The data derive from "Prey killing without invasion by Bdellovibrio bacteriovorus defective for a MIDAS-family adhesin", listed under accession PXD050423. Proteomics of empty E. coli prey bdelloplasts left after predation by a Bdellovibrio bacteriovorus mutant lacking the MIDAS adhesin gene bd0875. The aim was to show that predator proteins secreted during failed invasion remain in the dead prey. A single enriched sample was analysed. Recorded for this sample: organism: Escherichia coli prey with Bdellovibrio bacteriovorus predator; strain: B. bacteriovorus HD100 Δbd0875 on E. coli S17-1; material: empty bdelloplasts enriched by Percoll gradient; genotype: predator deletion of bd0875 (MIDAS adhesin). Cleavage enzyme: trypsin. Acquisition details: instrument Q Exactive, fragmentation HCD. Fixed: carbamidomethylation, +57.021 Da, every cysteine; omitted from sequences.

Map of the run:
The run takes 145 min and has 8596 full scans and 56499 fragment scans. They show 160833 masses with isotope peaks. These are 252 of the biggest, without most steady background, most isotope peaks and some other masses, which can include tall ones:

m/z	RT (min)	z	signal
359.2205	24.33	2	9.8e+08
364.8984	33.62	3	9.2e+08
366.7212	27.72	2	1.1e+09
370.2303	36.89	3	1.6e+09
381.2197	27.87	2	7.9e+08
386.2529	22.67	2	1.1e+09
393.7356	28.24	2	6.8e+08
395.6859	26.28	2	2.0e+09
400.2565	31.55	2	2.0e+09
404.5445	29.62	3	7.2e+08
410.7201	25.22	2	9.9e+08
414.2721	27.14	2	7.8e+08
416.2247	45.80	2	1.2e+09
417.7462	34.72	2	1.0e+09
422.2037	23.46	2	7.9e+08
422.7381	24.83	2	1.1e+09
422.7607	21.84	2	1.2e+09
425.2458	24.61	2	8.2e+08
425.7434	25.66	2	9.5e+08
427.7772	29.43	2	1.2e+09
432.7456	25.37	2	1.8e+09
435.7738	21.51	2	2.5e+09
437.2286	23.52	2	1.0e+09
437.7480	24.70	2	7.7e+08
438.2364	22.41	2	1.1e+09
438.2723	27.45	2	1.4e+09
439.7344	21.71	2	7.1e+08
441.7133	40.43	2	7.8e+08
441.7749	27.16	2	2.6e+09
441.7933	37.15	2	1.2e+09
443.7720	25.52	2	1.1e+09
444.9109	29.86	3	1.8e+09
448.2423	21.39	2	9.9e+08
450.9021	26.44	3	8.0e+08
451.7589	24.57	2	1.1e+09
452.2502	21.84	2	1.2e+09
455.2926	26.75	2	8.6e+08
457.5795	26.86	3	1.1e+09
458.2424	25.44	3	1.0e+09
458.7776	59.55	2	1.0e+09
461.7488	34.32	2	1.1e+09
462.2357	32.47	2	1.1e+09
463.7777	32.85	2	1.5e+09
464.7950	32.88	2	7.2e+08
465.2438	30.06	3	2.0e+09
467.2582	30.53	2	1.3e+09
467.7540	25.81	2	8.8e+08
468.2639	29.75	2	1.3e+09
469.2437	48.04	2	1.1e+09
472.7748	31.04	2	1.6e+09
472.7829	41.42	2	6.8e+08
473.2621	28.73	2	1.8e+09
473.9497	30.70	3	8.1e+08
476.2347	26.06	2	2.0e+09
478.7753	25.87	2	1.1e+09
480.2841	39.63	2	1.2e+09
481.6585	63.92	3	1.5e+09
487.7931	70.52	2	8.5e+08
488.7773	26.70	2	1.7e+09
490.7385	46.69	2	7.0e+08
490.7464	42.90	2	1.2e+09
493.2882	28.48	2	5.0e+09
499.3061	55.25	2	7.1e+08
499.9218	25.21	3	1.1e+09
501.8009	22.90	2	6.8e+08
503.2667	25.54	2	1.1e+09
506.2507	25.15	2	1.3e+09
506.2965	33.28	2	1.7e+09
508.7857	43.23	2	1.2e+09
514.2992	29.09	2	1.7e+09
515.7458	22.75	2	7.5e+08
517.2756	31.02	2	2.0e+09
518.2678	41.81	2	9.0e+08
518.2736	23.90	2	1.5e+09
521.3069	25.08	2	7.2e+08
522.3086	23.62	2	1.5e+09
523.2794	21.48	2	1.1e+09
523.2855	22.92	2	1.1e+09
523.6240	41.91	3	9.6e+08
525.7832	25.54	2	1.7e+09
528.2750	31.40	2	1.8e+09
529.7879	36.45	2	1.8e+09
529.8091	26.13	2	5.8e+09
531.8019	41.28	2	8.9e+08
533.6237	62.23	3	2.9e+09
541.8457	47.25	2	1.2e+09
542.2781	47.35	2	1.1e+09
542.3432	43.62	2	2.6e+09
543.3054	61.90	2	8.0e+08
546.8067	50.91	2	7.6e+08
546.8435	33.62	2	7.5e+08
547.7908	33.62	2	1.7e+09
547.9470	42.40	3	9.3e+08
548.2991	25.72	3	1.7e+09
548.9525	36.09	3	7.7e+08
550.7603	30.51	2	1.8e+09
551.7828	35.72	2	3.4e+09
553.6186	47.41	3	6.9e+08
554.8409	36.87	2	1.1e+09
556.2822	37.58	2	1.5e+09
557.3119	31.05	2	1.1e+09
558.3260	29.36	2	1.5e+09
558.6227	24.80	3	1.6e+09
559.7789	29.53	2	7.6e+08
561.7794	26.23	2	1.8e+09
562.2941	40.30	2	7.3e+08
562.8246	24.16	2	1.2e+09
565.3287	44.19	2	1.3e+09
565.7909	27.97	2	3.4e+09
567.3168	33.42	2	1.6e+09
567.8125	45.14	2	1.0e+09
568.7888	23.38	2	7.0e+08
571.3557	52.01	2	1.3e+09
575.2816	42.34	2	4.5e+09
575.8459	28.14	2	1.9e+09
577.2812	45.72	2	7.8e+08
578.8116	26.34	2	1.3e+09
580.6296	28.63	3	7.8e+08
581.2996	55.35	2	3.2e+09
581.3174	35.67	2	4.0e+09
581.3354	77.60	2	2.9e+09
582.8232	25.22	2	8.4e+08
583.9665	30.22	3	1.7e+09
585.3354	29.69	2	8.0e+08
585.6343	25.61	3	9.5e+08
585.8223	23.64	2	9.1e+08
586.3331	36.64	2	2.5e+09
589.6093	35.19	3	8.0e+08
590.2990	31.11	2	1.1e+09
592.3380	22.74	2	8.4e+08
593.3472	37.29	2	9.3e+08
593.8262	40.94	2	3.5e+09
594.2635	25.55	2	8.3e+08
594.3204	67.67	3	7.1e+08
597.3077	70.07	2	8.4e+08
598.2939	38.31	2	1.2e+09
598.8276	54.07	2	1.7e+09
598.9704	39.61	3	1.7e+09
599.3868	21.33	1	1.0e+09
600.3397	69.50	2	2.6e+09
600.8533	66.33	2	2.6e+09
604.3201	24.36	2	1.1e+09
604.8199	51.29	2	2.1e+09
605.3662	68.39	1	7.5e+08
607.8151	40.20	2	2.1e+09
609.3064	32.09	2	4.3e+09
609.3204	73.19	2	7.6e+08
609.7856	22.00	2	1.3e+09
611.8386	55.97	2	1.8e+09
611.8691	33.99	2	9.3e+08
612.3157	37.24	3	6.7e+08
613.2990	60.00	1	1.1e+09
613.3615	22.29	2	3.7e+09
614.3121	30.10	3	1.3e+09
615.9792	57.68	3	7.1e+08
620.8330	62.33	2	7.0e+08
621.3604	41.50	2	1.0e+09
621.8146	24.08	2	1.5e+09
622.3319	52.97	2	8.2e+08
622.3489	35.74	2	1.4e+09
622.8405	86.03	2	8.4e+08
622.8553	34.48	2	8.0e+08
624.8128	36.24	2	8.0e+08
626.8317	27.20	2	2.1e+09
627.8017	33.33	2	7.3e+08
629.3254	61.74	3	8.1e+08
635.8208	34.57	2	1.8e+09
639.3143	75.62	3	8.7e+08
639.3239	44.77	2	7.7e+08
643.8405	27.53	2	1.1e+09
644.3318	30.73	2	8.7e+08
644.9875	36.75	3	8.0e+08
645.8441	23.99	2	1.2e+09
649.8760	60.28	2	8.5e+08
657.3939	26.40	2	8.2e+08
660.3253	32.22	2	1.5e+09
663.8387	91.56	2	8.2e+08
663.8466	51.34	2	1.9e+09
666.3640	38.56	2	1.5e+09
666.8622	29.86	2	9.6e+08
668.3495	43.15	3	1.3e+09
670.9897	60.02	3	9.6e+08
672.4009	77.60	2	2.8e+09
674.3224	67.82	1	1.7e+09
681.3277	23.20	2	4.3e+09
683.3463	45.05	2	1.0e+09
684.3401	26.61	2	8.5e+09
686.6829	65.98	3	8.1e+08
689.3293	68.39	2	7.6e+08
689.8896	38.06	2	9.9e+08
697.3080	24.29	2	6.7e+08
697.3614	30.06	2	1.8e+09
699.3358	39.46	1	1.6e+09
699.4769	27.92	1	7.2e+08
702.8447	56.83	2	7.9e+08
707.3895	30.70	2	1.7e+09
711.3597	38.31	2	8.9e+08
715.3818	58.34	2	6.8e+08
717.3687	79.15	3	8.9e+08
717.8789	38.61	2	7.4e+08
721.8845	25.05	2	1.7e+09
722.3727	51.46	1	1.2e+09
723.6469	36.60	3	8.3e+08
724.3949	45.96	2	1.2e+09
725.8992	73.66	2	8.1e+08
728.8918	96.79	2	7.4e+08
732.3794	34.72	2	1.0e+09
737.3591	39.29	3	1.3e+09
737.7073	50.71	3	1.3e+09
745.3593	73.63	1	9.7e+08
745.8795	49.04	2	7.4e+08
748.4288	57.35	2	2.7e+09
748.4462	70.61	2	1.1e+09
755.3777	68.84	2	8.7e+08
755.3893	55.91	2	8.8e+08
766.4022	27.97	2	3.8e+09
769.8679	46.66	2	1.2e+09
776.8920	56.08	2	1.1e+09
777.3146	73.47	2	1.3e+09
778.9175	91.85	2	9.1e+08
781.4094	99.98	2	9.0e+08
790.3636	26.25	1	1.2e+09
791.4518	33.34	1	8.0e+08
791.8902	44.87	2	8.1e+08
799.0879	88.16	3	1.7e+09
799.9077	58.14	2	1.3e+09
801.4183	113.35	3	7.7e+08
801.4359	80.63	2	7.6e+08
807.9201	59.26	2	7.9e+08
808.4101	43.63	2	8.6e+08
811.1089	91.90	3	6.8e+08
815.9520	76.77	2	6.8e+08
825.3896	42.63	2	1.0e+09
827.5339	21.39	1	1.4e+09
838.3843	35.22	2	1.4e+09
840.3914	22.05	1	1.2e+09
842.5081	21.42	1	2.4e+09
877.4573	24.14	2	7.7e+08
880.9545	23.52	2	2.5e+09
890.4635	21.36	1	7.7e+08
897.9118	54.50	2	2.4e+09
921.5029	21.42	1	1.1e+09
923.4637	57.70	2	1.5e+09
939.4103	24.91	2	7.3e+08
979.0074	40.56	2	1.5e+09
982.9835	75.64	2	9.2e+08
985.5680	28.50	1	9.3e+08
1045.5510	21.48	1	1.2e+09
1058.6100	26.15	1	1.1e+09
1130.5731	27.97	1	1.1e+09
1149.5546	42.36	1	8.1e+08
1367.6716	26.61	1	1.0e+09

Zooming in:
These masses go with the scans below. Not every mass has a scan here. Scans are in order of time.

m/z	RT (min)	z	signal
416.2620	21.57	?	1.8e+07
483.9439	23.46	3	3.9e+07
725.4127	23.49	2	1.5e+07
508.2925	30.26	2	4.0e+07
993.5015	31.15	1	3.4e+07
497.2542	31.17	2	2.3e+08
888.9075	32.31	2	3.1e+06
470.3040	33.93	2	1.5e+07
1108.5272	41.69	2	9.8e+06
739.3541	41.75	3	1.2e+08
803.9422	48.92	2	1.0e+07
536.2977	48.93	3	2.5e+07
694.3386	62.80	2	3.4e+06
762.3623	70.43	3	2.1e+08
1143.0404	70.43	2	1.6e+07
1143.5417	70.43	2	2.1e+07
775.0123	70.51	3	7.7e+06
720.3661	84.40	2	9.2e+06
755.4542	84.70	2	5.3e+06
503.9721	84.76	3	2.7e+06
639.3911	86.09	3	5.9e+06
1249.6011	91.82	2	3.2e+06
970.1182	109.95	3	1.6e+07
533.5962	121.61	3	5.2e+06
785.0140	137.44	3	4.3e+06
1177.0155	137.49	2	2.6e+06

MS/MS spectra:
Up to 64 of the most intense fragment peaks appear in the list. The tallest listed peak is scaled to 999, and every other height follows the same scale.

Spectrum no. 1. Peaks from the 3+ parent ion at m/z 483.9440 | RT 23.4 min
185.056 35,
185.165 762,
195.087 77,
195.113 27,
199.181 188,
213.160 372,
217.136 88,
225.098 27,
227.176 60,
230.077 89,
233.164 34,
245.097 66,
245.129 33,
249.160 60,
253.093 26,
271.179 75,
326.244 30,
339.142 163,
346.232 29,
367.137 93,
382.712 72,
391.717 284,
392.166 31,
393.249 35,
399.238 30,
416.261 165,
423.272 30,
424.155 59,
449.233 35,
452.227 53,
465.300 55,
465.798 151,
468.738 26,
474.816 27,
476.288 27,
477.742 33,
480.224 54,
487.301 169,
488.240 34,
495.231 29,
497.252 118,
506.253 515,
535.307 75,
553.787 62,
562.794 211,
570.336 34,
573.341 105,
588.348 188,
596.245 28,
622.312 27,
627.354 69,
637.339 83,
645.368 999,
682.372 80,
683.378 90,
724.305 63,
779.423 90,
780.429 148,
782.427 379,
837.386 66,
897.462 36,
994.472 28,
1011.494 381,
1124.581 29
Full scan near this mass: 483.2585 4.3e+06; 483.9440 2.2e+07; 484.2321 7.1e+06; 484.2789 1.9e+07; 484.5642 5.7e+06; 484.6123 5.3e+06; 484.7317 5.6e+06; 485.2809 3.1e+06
Labelled peaks: 416.26 (y4), 487.30 (y5 +A), 588.35 (y6 +T), 645.37 (y7 +G), 782.43 (y8 +H), 391.72 (y8++), 897.46 (y9 +D), 449.23 (y9++), 477.74 (y10++ +G), 1011.49 (y11 +G), 506.25 (y11++), 1124.58 (y12 +I), 562.79 (y12++), 213.16 (b2 +LV), 326.24 (b3 +I), 271.18 (y2-NH3), 399.24 (y4-NH3), 570.34 (y6-H2O), 627.35 (y7-H2O), 382.71 (y8-H2O++), 468.74 (y10-H2O++), 994.47 (y11-NH3), 497.25 (y11-H2O++), 553.79 (y12-H2O++), 185.17 (a2), 195.09 (HG internal), 199.18 (II-CO internal), 225.10 (DH-CO internal), 227.18 (II internal), 230.08 (GGD internal), 253.09 (DH internal), 367.14 (GGDH internal)
Shortlist:
#1 LVIIGGDHGTAGAIR, 99%

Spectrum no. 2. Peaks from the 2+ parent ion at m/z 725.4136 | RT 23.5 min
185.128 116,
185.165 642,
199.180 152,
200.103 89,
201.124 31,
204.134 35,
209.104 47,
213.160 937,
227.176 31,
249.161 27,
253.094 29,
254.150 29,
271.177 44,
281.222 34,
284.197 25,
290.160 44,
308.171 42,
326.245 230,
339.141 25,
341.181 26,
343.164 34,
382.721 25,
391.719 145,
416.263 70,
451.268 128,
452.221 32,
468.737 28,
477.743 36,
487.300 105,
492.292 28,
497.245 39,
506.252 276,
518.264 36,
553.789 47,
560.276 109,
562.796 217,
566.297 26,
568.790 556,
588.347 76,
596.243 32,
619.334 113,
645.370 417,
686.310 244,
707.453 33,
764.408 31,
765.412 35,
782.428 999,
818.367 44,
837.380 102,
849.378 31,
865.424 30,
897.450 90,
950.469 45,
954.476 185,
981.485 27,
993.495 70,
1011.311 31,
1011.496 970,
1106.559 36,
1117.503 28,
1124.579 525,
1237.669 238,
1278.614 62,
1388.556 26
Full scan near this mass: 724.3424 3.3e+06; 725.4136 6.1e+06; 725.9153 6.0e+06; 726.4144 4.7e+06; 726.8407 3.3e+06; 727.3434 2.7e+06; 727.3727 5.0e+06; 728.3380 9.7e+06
The same neutral mass as scan 1, at another charge and at about the same time. Shared peaks include scan 1's y8, y8++, y9, y10++, y11, y11++, y12 and y12++.
Labelled peaks: 416.26 (y4), 487.30 (y5 +A), 588.35 (y6 +T), 645.37 (y7 +G), 782.43 (y8 +H), 391.72 (y8++), 897.45 (y9 +D), 954.48 (y10 +G), 477.74 (y10++), 1011.50 (y11 +G), 506.25 (y11++), 1124.58 (y12 +I), 562.80 (y12++), 1237.67 (y13 +I), 619.33 (y13++), 213.16 (b2 +LV), 326.25 (b3 +I), 271.18 (y2-NH3), 468.74 (y10-H2O++), 993.50 (y11-H2O), 497.25 (y11-H2O++), 553.79 (y12-H2O++), 185.17 (a2), 185.13 (AI internal), 199.18 (II-CO internal), 200.10 (AGA internal), 227.18 (II internal), 253.09 (DH internal), 284.20 (IIG internal), 343.16 (IGGD internal)
Shortlist:
#1 LVIIGGDHGTAGAIR, 99%

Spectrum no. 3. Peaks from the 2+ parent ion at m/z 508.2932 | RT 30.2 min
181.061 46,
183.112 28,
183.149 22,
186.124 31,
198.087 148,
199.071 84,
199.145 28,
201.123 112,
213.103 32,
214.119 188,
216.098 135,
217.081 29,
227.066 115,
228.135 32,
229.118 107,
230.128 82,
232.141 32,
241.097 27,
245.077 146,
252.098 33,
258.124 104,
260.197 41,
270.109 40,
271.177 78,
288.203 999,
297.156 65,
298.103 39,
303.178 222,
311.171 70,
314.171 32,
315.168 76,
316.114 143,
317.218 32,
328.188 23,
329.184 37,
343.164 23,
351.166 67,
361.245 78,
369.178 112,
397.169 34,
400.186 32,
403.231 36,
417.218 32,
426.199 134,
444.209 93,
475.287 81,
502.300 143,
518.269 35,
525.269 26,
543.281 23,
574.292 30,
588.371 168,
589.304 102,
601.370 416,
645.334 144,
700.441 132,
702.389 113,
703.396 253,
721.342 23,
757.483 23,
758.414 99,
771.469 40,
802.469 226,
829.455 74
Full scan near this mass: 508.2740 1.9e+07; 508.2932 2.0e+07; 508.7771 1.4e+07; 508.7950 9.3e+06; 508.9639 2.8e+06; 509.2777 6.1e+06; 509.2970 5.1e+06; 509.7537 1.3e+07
Labelled peaks: 260.20 (y2 +LK), 361.25 (y3 +T), 475.29 (y4 +N), 588.37 (y5 +L), 703.40 (y6 +D), 802.47 (y7 +V), 214.12 (b3 +GGV), 186.12 (a3)
Shortlist:
#1 GGVVDLNTLK, 99%

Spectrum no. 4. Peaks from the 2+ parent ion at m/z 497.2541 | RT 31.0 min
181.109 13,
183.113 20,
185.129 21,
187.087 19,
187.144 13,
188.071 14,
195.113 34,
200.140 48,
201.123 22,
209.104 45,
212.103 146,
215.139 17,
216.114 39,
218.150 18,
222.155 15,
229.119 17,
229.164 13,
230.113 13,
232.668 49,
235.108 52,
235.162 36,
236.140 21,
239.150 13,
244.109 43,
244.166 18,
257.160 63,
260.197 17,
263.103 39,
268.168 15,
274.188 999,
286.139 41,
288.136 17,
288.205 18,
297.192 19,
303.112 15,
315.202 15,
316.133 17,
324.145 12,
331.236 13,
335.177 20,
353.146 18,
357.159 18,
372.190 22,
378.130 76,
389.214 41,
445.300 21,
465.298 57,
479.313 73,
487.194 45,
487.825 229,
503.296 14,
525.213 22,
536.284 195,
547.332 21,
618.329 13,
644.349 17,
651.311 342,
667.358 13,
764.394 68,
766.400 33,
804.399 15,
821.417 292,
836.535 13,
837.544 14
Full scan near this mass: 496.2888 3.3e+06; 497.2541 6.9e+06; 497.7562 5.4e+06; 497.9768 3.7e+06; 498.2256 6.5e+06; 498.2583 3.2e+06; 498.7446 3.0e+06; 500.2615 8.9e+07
Labelled peaks: 274.19 (y2 +VR), 389.21 (y3 +D), 536.28 (y4 +F), 651.31 (y5 +D), 764.39 (y6 +I), 821.42 (y7 +G), 230.11 (b3 +ATG), 257.16 (y2-NH3), 372.19 (y3-NH3), 212.10 (b3-H2O), 201.12 (ID-CO internal), 229.12 (ID internal), 235.11 (DF-CO internal), 263.10 (DF internal), 286.14 (GID internal), 378.13 (DFD internal)
Shortlist:
#1 ATGIDFDVR, 99%

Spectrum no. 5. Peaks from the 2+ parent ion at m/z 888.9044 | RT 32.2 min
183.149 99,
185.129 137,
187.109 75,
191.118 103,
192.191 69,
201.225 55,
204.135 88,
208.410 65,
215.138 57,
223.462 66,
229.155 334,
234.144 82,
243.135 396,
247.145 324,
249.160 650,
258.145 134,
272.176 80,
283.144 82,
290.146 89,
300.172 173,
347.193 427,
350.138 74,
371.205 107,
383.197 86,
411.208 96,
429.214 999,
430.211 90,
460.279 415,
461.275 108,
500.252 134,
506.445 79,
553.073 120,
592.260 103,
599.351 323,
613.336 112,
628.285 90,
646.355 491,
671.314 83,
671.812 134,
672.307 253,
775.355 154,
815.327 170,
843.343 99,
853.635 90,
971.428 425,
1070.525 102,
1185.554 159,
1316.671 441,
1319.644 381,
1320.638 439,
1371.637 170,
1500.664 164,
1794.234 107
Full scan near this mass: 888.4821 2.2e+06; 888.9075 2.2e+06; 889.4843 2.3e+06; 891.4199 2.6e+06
Labelled peaks: 204.14 (y2 +GK), 815.33 (y8), 971.43 (y10 +GV), 1185.55 (y12 +TL), 1371.64 (y14 +GE), 1500.66 (y15 +E), 592.26 (b5), 187.11 (y2-NH3), 249.16 (a2)
Shortlist:
#1 LYEGETLGVVGESGCGK and a sodium ion in place of a proton (+21.982 Da), position not fixed by the fragments, 40%

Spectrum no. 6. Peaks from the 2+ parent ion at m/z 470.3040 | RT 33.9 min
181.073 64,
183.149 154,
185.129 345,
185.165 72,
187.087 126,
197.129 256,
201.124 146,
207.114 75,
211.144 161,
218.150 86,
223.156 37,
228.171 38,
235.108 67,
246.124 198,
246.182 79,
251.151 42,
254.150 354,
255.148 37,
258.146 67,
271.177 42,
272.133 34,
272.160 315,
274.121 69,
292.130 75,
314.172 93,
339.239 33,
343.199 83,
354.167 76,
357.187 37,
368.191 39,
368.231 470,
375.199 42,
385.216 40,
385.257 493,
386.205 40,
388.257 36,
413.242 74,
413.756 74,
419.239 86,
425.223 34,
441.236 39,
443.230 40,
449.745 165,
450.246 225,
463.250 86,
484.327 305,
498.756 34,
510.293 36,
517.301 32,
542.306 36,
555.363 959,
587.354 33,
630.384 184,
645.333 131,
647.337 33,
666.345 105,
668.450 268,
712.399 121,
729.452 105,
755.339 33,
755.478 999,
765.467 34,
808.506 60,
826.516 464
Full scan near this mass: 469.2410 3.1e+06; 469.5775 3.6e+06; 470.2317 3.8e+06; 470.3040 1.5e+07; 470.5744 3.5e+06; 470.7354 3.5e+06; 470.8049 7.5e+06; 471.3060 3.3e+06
Labelled peaks: 385.26 (y3 +PLR), 484.33 (y4 +V), 555.36 (y5 +A), 668.45 (y6 +I), 755.48 (y7 +S), 826.52 (y8 +A), 413.76 (y8++), 185.13 (b2 +IA), 272.16 (b3 +S), 271.18 (y2-NH3), 368.23 (y3-NH3), 808.51 (y8-H2O), 254.15 (b3-H2O), 183.15 (PL-CO internal), 197.13 (VP internal), 201.12 (SI internal), 211.14 (PL internal), 343.20 (ASIA internal)
Shortlist:
#1 IASIAVPLR, 99%

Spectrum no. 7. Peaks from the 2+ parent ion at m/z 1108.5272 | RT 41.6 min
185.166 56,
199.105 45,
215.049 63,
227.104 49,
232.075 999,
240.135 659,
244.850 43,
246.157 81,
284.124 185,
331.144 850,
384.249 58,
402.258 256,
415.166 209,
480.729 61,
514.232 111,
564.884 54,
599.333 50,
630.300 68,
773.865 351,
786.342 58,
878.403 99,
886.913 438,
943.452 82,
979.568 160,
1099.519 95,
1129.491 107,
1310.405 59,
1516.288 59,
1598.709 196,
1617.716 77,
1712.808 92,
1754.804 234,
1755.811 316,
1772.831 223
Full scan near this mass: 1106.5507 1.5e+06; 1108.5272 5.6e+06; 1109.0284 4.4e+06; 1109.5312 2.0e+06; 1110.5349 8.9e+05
Labelled peaks: 402.26 (y3 +ARR), 630.30 (y11++), 773.87 (y14++ +GMV), 1772.83 (y16 +PE), 886.91 (y16++), 943.45 (y17++ +I), 232.08 (b2 +AC), 331.14 (b3 +V), 384.25 (y3-H2O), 1129.49 (y10-NH3), 1754.80 (y16-H2O), 1755.81 (y16-NH3), 878.40 (y16-NH3++), 1099.52 (parent-H2O++), 199.11 (PE-CO internal), 227.10 (PE internal), 284.12 (PEG internal), 415.17 (PEGM internal), 514.23 (PEGMV internal)
Shortlist:
#1 ACVIPEGMVIGENAEEDARR, 90%

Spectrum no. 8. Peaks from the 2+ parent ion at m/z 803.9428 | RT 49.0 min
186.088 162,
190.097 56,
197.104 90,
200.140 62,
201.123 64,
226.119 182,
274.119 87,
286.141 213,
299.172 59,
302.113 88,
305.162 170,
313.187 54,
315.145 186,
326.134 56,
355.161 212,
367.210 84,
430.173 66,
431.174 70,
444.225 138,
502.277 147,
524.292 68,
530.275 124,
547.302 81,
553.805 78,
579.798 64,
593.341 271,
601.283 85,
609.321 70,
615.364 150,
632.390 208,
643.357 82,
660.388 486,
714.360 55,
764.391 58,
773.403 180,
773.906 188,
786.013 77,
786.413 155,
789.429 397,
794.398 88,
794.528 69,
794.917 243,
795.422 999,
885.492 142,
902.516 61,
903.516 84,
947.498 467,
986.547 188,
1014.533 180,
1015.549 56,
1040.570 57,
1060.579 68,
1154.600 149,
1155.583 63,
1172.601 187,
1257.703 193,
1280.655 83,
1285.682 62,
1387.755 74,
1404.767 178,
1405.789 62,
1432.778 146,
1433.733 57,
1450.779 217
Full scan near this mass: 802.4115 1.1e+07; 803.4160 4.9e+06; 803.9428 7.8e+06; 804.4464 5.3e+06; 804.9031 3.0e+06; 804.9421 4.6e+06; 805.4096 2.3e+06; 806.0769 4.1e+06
Labelled peaks: 593.34 (y5), 947.50 (y8 +PQE), 1060.58 (y9 +L), 1280.66 (y11 +GY), 1450.78 (y13 +GI), 547.30 (b5), 660.39 (b6 +L), 885.49 (b8 +PQ), 1014.53 (b9 +E), 1172.60 (b11 +AS), 1285.68 (b12 +I), 643.36 (b12++), 1432.78 (b13 +F), 305.16 (y2-NH3), 1433.73 (y13-NH3), 197.10 (b2-NH3), 367.21 (b4-NH3), 530.28 (b5-NH3), 1154.60 (b11-H2O), 1155.58 (b11-NH3), 632.39 (a6), 986.55 (a9), 1257.70 (a12), 1404.77 (a13), 795.42 (parent-NH3++), 201.12 (SI internal), 226.12 (PQ internal), 355.16 (PQE internal)
Shortlist:
#1 RGIGYLPQEASIFR, 99%

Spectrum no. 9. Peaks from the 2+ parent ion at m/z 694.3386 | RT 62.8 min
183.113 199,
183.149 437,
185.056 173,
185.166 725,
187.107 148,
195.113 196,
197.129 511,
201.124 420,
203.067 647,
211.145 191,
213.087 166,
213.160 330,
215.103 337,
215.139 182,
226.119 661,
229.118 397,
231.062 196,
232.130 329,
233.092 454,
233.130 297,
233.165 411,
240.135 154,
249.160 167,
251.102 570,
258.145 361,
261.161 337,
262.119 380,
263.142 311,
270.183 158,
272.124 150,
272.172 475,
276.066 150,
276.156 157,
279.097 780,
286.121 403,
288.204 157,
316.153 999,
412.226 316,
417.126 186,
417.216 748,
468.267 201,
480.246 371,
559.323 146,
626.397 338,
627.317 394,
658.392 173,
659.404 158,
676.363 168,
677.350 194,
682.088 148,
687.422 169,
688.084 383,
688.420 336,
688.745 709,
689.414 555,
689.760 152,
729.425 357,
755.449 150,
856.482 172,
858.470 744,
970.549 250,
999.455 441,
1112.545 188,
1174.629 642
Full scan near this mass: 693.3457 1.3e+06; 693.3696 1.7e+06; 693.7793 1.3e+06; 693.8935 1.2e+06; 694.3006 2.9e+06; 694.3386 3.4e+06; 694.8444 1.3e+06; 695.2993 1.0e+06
Labelled peaks: 559.32 (y5), 658.39 (y6 +V), 729.43 (y7 +A), 858.47 (y8 +E), 231.06 (b2 +DD), 417.13 (b4 +AD), 203.07 (a2)
Shortlist:
#1 DDADIEAVVEGVR, 90%

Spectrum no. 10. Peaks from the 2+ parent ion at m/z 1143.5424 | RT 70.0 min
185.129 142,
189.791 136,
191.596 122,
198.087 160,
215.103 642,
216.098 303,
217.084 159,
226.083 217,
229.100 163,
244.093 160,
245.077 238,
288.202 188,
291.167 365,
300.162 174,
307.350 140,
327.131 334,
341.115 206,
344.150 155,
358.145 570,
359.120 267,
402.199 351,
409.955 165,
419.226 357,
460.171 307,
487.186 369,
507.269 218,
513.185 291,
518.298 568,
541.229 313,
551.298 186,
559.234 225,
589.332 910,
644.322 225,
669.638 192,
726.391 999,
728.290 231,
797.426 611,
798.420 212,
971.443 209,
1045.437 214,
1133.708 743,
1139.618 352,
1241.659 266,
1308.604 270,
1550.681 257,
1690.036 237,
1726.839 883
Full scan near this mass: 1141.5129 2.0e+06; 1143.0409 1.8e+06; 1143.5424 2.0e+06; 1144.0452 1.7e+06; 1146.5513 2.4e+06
Labelled peaks: 291.17 (y3 +SGK), 419.23 (y4 +Q), 518.30 (y5 +V), 589.33 (y6 +A), 726.39 (y7 +H), 797.43 (y8 +A), 1139.62 (y12), 1726.84 (y17), 215.10 (b2 +VD), 344.15 (b3 +E), 559.23 (b5 +NT), 402.20 (y4-NH3), 541.23 (b5-H2O), 185.13 (AL internal), 198.09 (NT-H2O internal), 216.10 (NT internal), 217.08 (DE-CO internal), 226.08 (EN-H2O internal), 229.10 (PM internal), 244.09 (EN internal), 245.08 (DE internal), 358.15 (PME internal), 359.12 (DEN internal), 460.17 (DENT internal), 487.19 (PMEE internal)
Shortlist:
#1 VDENTPMEETASALAHAVQSGK selected as M+1, 90%

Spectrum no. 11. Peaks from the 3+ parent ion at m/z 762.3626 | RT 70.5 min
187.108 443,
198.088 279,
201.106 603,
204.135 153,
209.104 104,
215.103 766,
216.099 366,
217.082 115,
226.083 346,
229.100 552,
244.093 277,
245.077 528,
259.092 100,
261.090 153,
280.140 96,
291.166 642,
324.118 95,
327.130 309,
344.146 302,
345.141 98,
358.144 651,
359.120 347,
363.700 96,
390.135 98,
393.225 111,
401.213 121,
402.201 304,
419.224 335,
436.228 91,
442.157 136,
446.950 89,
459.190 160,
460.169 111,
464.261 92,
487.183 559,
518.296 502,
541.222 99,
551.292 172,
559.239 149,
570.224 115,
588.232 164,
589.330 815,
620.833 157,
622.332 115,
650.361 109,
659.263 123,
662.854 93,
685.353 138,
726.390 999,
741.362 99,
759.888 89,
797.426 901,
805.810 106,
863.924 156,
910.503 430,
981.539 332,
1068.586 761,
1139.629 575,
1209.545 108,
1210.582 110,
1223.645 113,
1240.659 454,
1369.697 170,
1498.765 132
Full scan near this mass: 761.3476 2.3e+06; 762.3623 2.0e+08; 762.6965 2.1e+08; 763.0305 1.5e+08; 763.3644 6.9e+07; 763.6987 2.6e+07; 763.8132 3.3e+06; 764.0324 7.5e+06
Labelled peaks: 204.14 (y2 +GK), 291.17 (y3 +S), 419.22 (y4 +Q), 518.30 (y5 +V), 589.33 (y6 +A), 726.39 (y7 +H), 363.70 (y7++), 797.43 (y8 +A), 910.50 (y9 +L), 981.54 (y10 +A), 1068.59 (y11 +S), 1139.63 (y12 +A), 1240.66 (y13 +T), 620.83 (y13++), 1369.70 (y14 +E), 685.35 (y14++), 1498.77 (y15 +E), 863.92 (y17++ +PM), 215.10 (b2 +VD), 344.15 (b3 +E), 559.24 (b5 +NT), 401.21 (y4-H2O), 402.20 (y4-NH3), 1223.65 (y13-NH3), 741.36 (y15-NH3++), 541.22 (b5-H2O), 187.11 (a2), 198.09 (NT-H2O internal), 201.11 (PM-CO internal), 209.10 (AH internal), 216.10 (NT internal), 217.08 (DE-CO internal), 226.08 (EN-H2O internal), 229.10 (PM internal), 244.09 (EN internal), 245.08 (DE internal), 259.09 (EE internal), 261.09 (ME internal), 280.14 (AHA internal), 327.13 (ENT-H2O internal), 345.14 (ENT internal), 358.14 (PME internal), 359.12 (DEN internal), 390.14 (MEE internal), 393.23 (ALAH internal), 436.23 (HAVQ internal), 459.19 (TPME internal), 460.17 (DENT internal), 487.18 (PMEE internal), 588.23 (PMEET internal)
Shortlist:
#1 VDENTPMEETASALAHAVQSGK, 99%

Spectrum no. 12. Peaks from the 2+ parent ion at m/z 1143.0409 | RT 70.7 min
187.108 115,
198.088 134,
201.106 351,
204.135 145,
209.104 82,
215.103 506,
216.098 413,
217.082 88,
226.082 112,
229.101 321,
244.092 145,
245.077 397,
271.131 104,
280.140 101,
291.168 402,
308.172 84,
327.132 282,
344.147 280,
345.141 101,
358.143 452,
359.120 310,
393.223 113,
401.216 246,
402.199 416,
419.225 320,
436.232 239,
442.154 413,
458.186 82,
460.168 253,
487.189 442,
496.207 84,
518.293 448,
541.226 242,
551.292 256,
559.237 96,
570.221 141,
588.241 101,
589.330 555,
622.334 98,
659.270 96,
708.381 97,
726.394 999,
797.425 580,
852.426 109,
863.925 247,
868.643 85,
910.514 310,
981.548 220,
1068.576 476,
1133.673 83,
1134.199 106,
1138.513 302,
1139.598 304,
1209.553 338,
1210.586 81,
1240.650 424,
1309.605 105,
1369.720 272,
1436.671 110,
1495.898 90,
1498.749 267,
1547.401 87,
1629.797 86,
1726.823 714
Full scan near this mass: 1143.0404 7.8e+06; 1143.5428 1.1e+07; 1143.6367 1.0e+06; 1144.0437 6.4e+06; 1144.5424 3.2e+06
The same neutral mass as scan 11, at another charge and at about the same time. Recurring here: scan 11's y8, y9, y10, y11, y13, y14, y15 and y17++.
Labelled peaks: 204.14 (y2 +GK), 291.17 (y3 +S), 419.23 (y4 +Q), 518.29 (y5 +V), 589.33 (y6 +A), 726.39 (y7 +H), 797.43 (y8 +A), 910.51 (y9 +L), 981.55 (y10 +A), 1068.58 (y11 +S), 1139.60 (y12 +A), 1240.65 (y13 +T), 1369.72 (y14 +E), 1498.75 (y15 +E), 1629.80 (y16 +M), 1726.82 (y17 +P), 863.93 (y17++), 215.10 (b2 +VD), 344.15 (b3 +E), 458.19 (b4 +N), 559.24 (b5 +T), 401.22 (y4-H2O), 402.20 (y4-NH3), 708.38 (y7-H2O), 541.23 (b5-H2O), 187.11 (a2), 198.09 (NT-H2O internal), 201.11 (PM-CO internal), 209.10 (AH internal), 216.10 (NT internal), 217.08 (DE-CO internal), 226.08 (EN-H2O internal), 229.10 (PM internal), 244.09 (EN internal), 245.08 (DE internal), 280.14 (AHA internal), 308.17 (HAV internal), 327.13 (ENT-H2O internal), 345.14 (ENT internal), 358.14 (PME internal), 359.12 (DEN internal), 393.22 (ALAH internal), 436.23 (HAVQ internal), 460.17 (DENT internal), 487.19 (PMEE internal), 659.27 (PMEETA internal)
Shortlist:
#1 VDENTPMEETASALAHAVQSGK, 99%

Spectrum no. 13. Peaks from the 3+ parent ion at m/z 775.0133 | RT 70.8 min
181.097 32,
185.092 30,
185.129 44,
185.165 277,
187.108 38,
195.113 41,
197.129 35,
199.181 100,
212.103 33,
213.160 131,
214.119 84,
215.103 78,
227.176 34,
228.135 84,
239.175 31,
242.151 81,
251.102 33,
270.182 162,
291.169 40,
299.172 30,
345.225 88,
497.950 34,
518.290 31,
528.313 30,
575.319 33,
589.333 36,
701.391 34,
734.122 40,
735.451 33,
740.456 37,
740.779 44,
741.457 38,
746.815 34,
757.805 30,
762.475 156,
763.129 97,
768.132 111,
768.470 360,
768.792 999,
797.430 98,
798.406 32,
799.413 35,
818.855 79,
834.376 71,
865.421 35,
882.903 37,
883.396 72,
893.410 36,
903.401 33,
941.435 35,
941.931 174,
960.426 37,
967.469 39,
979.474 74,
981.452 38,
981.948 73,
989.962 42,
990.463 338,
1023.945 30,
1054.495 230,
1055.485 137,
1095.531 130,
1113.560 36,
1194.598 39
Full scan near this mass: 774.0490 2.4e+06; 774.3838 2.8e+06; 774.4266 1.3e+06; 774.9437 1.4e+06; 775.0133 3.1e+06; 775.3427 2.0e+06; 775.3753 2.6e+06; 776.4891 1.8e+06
Labelled peaks: 291.17 (y3 +SGK), 518.29 (y5 +VQ), 589.33 (y6 +A), 797.43 (y8 +AH), 834.38 (y16++), 882.90 (y17++ +P), 215.10 (b2 +VD), 981.45 (y19-H2O++), 187.11 (a2), 981.95 (y19-H2O++ iso1)
Shortlist:
#1 VDENTPMEETASALAHAVQSGK + a calcium ion in place of two protons (+37.947 Da) (site open), 40%

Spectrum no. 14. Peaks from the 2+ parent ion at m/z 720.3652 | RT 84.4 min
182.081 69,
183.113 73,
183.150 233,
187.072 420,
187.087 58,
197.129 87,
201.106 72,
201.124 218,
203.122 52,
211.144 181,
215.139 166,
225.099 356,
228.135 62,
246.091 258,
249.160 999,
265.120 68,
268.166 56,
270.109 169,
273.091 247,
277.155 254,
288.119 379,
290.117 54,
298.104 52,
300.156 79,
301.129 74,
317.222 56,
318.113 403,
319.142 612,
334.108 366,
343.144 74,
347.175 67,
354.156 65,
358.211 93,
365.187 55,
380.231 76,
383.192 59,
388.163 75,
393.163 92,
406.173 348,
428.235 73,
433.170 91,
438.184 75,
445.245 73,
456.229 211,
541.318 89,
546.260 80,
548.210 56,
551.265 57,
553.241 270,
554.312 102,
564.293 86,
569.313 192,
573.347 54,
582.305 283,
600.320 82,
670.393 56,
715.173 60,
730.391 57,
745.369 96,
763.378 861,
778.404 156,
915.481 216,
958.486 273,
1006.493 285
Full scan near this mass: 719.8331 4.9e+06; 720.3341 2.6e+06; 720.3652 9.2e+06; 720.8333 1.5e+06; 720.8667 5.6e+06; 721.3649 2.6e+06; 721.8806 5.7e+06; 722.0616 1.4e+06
Labelled peaks: 182.08 (y1 +Y), 319.14 (y2 +H), 406.17 (y3 +S), 553.24 (y4 +F), 763.38 (y6 +PL), 277.16 (b2 +LY), 301.13 (y2-H2O), 388.16 (y3-H2O), 745.37 (y6-H2O), 546.26 (b5-H2O), 249.16 (a2), 270.11 (TGE-H2O internal), 288.12 (TGE internal), 300.16 (GEI internal), 358.21 (PLF internal), 445.25 (PLFS internal), 582.31 (PLFSH internal)
Shortlist:
#1 LYTGEIPLFSHY, 99%

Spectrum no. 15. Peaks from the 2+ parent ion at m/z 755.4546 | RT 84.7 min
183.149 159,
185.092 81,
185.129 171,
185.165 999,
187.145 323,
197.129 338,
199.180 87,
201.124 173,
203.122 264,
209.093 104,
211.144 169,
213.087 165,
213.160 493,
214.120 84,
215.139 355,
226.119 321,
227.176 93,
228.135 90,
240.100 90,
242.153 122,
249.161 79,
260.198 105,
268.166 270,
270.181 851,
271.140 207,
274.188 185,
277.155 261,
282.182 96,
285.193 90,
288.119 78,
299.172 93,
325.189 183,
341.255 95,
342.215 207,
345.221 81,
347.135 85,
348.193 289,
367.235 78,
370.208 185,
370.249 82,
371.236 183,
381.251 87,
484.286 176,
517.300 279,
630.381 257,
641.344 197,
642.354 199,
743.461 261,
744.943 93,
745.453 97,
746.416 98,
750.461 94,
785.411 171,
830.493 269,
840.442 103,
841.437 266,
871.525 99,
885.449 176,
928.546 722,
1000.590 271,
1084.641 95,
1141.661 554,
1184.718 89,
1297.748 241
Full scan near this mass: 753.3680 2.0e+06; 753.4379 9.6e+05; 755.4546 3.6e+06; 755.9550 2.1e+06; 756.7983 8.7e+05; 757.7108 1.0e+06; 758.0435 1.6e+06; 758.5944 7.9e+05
Labelled peaks: 260.20 (y2 +LK), 517.30 (y4 +EQ), 630.38 (y5 +L), 743.46 (y6 +L), 871.53 (y8 +GA), 928.55 (y9 +G), 1084.64 (y11 +GV), 1141.66 (y12 +G), 1297.75 (y14 +GV), 213.16 (b2 +VI), 270.18 (b3 +G), 185.17 (a2), 214.12 (GVG internal), 271.14 (GVGG internal), 299.17 (GGAL internal)
Shortlist:
#1 VIGVGGVGGALLEQLK, 99%

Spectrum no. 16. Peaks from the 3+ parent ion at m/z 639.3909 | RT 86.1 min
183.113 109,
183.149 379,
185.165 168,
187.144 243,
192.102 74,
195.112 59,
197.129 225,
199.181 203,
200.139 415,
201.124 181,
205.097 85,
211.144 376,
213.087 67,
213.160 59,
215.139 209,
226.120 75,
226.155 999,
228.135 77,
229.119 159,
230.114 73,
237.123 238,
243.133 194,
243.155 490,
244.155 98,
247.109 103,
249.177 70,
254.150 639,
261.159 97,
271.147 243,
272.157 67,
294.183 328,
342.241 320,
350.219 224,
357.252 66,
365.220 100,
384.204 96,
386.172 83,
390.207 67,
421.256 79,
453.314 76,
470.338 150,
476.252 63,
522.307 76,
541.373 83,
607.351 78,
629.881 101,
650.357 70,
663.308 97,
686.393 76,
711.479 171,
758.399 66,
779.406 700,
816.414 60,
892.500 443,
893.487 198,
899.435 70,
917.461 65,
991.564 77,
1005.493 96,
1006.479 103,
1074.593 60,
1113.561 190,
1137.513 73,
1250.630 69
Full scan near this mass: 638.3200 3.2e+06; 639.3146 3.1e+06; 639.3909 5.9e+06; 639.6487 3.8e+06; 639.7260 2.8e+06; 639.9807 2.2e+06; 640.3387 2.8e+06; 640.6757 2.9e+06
Labelled peaks: 342.24 (y3 +PIL), 470.34 (y4 +K), 541.37 (y5 +A), 711.48 (y7 +GL), 213.16 (b2 +VL), 350.22 (b3 +H), 421.26 (b4 +A), 522.31 (b5 +T), 650.36 (b6 +Q), 779.41 (b7 +E), 390.21 (b7++), 892.50 (b8 +L), 991.56 (b9 +V), 453.31 (y4-NH3), 1074.59 (b10-H2O), 185.17 (a2)
Shortlist:
#1 VLHATQELVTLGLAKPIL, 99%

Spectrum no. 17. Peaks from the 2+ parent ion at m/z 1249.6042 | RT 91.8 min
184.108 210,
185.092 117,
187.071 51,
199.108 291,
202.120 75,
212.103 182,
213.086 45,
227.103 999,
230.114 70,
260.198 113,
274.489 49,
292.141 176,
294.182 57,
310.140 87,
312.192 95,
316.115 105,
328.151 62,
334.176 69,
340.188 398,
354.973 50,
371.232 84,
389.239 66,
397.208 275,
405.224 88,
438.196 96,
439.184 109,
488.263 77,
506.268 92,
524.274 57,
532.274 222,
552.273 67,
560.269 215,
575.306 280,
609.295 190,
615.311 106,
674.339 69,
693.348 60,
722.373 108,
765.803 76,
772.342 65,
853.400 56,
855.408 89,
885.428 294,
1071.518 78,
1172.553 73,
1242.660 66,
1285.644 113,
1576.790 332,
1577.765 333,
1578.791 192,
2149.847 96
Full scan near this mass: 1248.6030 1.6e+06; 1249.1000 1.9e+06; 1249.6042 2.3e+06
Labelled peaks: 260.20 (y2 +LK), 389.24 (y3 +E), 575.31 (y5 +GE), 722.37 (y6 +F), 885.43 (y7 +Y), 1071.52 (y8 +W), 1172.55 (y9 +T), 1285.64 (y10 +L), 1576.79 (y13 +PGH), 230.11 (b2 +QT), 371.23 (y3-H2O), 212.10 (b2-H2O), 213.09 (b2-NH3), 310.14 (b3-NH3), 438.20 (b4-H2O), 439.18 (b4-NH3), 552.27 (b5-NH3), 609.30 (b6-NH3), 772.34 (b7-NH3), 202.12 (a2), 292.14 (PGH internal), 316.12 (GEE internal), 328.15 (TPE internal), 334.18 (IGY internal), 340.19 (PEI internal), 397.21 (PEIG internal), 405.22 (PGHL internal), 560.27 (PEIGY internal)
Shortlist:
#1 QTPEIGYMPGHLTWYFGEELK selected as M+2, 99%

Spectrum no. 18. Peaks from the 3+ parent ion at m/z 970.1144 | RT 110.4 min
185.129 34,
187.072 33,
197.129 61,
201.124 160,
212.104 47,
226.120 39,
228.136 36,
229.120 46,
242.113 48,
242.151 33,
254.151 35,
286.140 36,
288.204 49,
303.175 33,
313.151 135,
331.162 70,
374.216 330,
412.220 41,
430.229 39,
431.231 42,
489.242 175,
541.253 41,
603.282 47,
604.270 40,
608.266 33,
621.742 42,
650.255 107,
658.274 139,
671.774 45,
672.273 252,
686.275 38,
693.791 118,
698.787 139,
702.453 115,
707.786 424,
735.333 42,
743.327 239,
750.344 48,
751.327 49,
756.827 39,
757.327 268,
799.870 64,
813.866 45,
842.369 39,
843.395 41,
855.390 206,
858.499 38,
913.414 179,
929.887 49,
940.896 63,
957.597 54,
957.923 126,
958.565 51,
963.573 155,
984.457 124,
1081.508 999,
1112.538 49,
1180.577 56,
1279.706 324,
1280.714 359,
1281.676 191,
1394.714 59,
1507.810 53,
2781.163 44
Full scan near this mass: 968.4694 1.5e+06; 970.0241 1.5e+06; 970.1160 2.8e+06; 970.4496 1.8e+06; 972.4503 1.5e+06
Labelled peaks: none
Shortlist: unknown

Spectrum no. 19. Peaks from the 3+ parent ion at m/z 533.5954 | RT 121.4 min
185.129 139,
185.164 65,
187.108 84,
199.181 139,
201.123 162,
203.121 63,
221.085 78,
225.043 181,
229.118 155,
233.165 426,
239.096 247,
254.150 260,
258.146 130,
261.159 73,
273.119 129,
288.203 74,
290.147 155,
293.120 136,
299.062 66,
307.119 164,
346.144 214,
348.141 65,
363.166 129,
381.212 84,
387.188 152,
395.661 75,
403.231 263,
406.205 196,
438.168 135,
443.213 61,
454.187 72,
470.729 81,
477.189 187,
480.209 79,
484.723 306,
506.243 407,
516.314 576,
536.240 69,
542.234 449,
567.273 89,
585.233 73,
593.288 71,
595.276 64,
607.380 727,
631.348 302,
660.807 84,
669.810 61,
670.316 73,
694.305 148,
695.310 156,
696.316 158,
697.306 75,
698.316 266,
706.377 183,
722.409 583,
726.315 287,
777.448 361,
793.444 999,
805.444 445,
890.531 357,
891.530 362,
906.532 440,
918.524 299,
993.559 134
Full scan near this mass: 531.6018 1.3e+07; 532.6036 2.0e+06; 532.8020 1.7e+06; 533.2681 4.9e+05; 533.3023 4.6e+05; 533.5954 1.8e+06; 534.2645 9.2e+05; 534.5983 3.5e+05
Labelled peaks: none
Shortlist: no reliable match

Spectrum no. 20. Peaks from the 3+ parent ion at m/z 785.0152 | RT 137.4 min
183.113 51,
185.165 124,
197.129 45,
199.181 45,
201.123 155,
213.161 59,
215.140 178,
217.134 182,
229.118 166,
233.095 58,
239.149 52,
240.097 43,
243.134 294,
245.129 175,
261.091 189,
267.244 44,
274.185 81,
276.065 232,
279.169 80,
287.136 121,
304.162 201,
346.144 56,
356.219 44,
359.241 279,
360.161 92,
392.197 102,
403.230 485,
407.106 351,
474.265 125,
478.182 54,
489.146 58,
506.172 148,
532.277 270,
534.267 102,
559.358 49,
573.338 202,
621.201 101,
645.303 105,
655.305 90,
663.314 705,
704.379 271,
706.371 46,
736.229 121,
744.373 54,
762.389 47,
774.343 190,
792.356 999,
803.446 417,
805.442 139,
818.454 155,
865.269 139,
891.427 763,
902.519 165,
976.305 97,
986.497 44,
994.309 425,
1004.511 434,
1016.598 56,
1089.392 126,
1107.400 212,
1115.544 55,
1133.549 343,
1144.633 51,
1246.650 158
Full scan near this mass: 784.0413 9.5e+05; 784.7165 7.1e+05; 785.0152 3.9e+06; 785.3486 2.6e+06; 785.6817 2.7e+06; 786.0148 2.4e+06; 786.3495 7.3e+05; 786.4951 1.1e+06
Labelled peaks: 304.16 (y2 +RE), 403.23 (y3 +V), 532.28 (y4 +E), 663.31 (y5 +M), 792.36 (y6 +E), 891.43 (y7 +V), 1004.51 (y8 +L), 1133.55 (y9 +E), 276.07 (b2 +CD), 407.11 (b3 +M), 506.17 (b4 +V), 621.20 (b5 +D), 736.23 (b6 +D), 865.27 (b7 +E), 994.31 (b8 +E), 1107.40 (b9 +L), 287.14 (y2-NH3), 645.30 (y5-H2O), 774.34 (y6-H2O), 986.50 (y8-H2O), 1115.54 (y9-H2O), 976.31 (b8-H2O), 1089.39 (b9-H2O), 478.18 (a4), 185.17 (LV-CO internal), 201.12 (VE-CO internal), 213.16 (LV internal), 215.14 (EL-CO internal), 229.12 (VE internal), 233.10 (EM-CO internal), 243.13 (EL internal), 261.09 (EM internal), 346.14 (DMV internal), 356.22 (ELL internal), 360.16 (VEM internal), 489.15 (DDEE internal)
Shortlist:
#1 CDMVDDEELLELVEMEVRE, 99%

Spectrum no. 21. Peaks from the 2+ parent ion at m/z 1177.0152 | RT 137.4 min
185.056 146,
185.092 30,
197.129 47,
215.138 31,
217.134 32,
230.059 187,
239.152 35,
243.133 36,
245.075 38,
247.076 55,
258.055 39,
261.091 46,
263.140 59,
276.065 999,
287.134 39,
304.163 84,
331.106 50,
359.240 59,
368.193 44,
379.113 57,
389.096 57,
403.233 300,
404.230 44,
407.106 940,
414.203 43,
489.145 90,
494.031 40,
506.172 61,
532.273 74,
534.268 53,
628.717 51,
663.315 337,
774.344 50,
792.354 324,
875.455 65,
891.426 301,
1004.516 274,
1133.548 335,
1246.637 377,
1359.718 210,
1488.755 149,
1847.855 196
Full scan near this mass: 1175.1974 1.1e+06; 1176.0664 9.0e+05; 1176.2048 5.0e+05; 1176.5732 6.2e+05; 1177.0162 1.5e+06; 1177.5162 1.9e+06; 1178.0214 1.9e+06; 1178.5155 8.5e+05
The same neutral mass as scan 20, at another charge and at about the same time. Shared peaks include that scan's y2, y3, y4, y5, y6, y7, y8 and y9.
Labelled peaks: 304.16 (y2 +RE), 403.23 (y3 +V), 532.27 (y4 +E), 663.32 (y5 +M), 792.35 (y6 +E), 891.43 (y7 +V), 1004.52 (y8 +L), 1133.55 (y9 +E), 1246.64 (y10 +L), 1359.72 (y11 +L), 1488.76 (y12 +E), 1847.86 (y15 +DDE), 276.07 (b2 +CD), 407.11 (b3 +M), 506.17 (b4 +V), 287.13 (y2-NH3), 774.34 (y6-H2O), 258.06 (b2-H2O), 389.10 (b3-H2O), 379.11 (a3), 215.14 (EL-CO internal), 243.13 (EL internal), 245.08 (DE internal), 247.08 (DM internal), 261.09 (EM internal), 489.15 (DDEE internal)
Shortlist:
#1 CDMVDDEELLELVEMEVRE, 99%

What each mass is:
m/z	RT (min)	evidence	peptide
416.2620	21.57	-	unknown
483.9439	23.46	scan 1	LVIIGGDHGTAGAIR
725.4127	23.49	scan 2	LVIIGGDHGTAGAIR
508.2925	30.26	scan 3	GGVVDLNTLK
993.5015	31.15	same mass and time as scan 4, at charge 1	ATGIDFDVR
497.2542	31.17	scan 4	ATGIDFDVR
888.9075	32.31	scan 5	LYEGETLGVVGESGCGK, carrying a sodium ion in place of a proton (+21.982 Da) at an undetermined site (only a guess)
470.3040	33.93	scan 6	IASIAVPLR
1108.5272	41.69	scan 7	ACVIPEGMVIGENAEEDARR
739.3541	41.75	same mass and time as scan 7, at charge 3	ACVIPEGMVIGENAEEDARR
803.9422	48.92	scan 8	RGIGYLPQEASIFR
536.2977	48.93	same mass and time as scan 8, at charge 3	RGIGYLPQEASIFR
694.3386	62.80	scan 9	DDADIEAVVEGVR
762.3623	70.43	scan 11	VDENTPMEETASALAHAVQSGK
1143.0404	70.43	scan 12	VDENTPMEETASALAHAVQSGK
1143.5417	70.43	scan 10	VDENTPMEETASALAHAVQSGK selected as M+1
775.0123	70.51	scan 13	VDENTPMEETASALAHAVQSGK, carrying a calcium ion in place of two protons (+37.947 Da) at an undetermined site (only a guess)
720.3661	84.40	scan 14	LYTGEIPLFSHY
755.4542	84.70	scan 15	VIGVGGVGGALLEQLK
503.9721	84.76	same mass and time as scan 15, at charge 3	VIGVGGVGGALLEQLK
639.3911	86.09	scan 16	VLHATQELVTLGLAKPIL
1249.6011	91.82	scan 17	QTPEIGYMPGHLTWYFGEELK selected as M+2
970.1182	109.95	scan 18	unknown
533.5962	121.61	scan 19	unknown
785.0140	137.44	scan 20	CDMVDDEELLELVEMEVRE
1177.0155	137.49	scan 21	CDMVDDEELLELVEMEVRE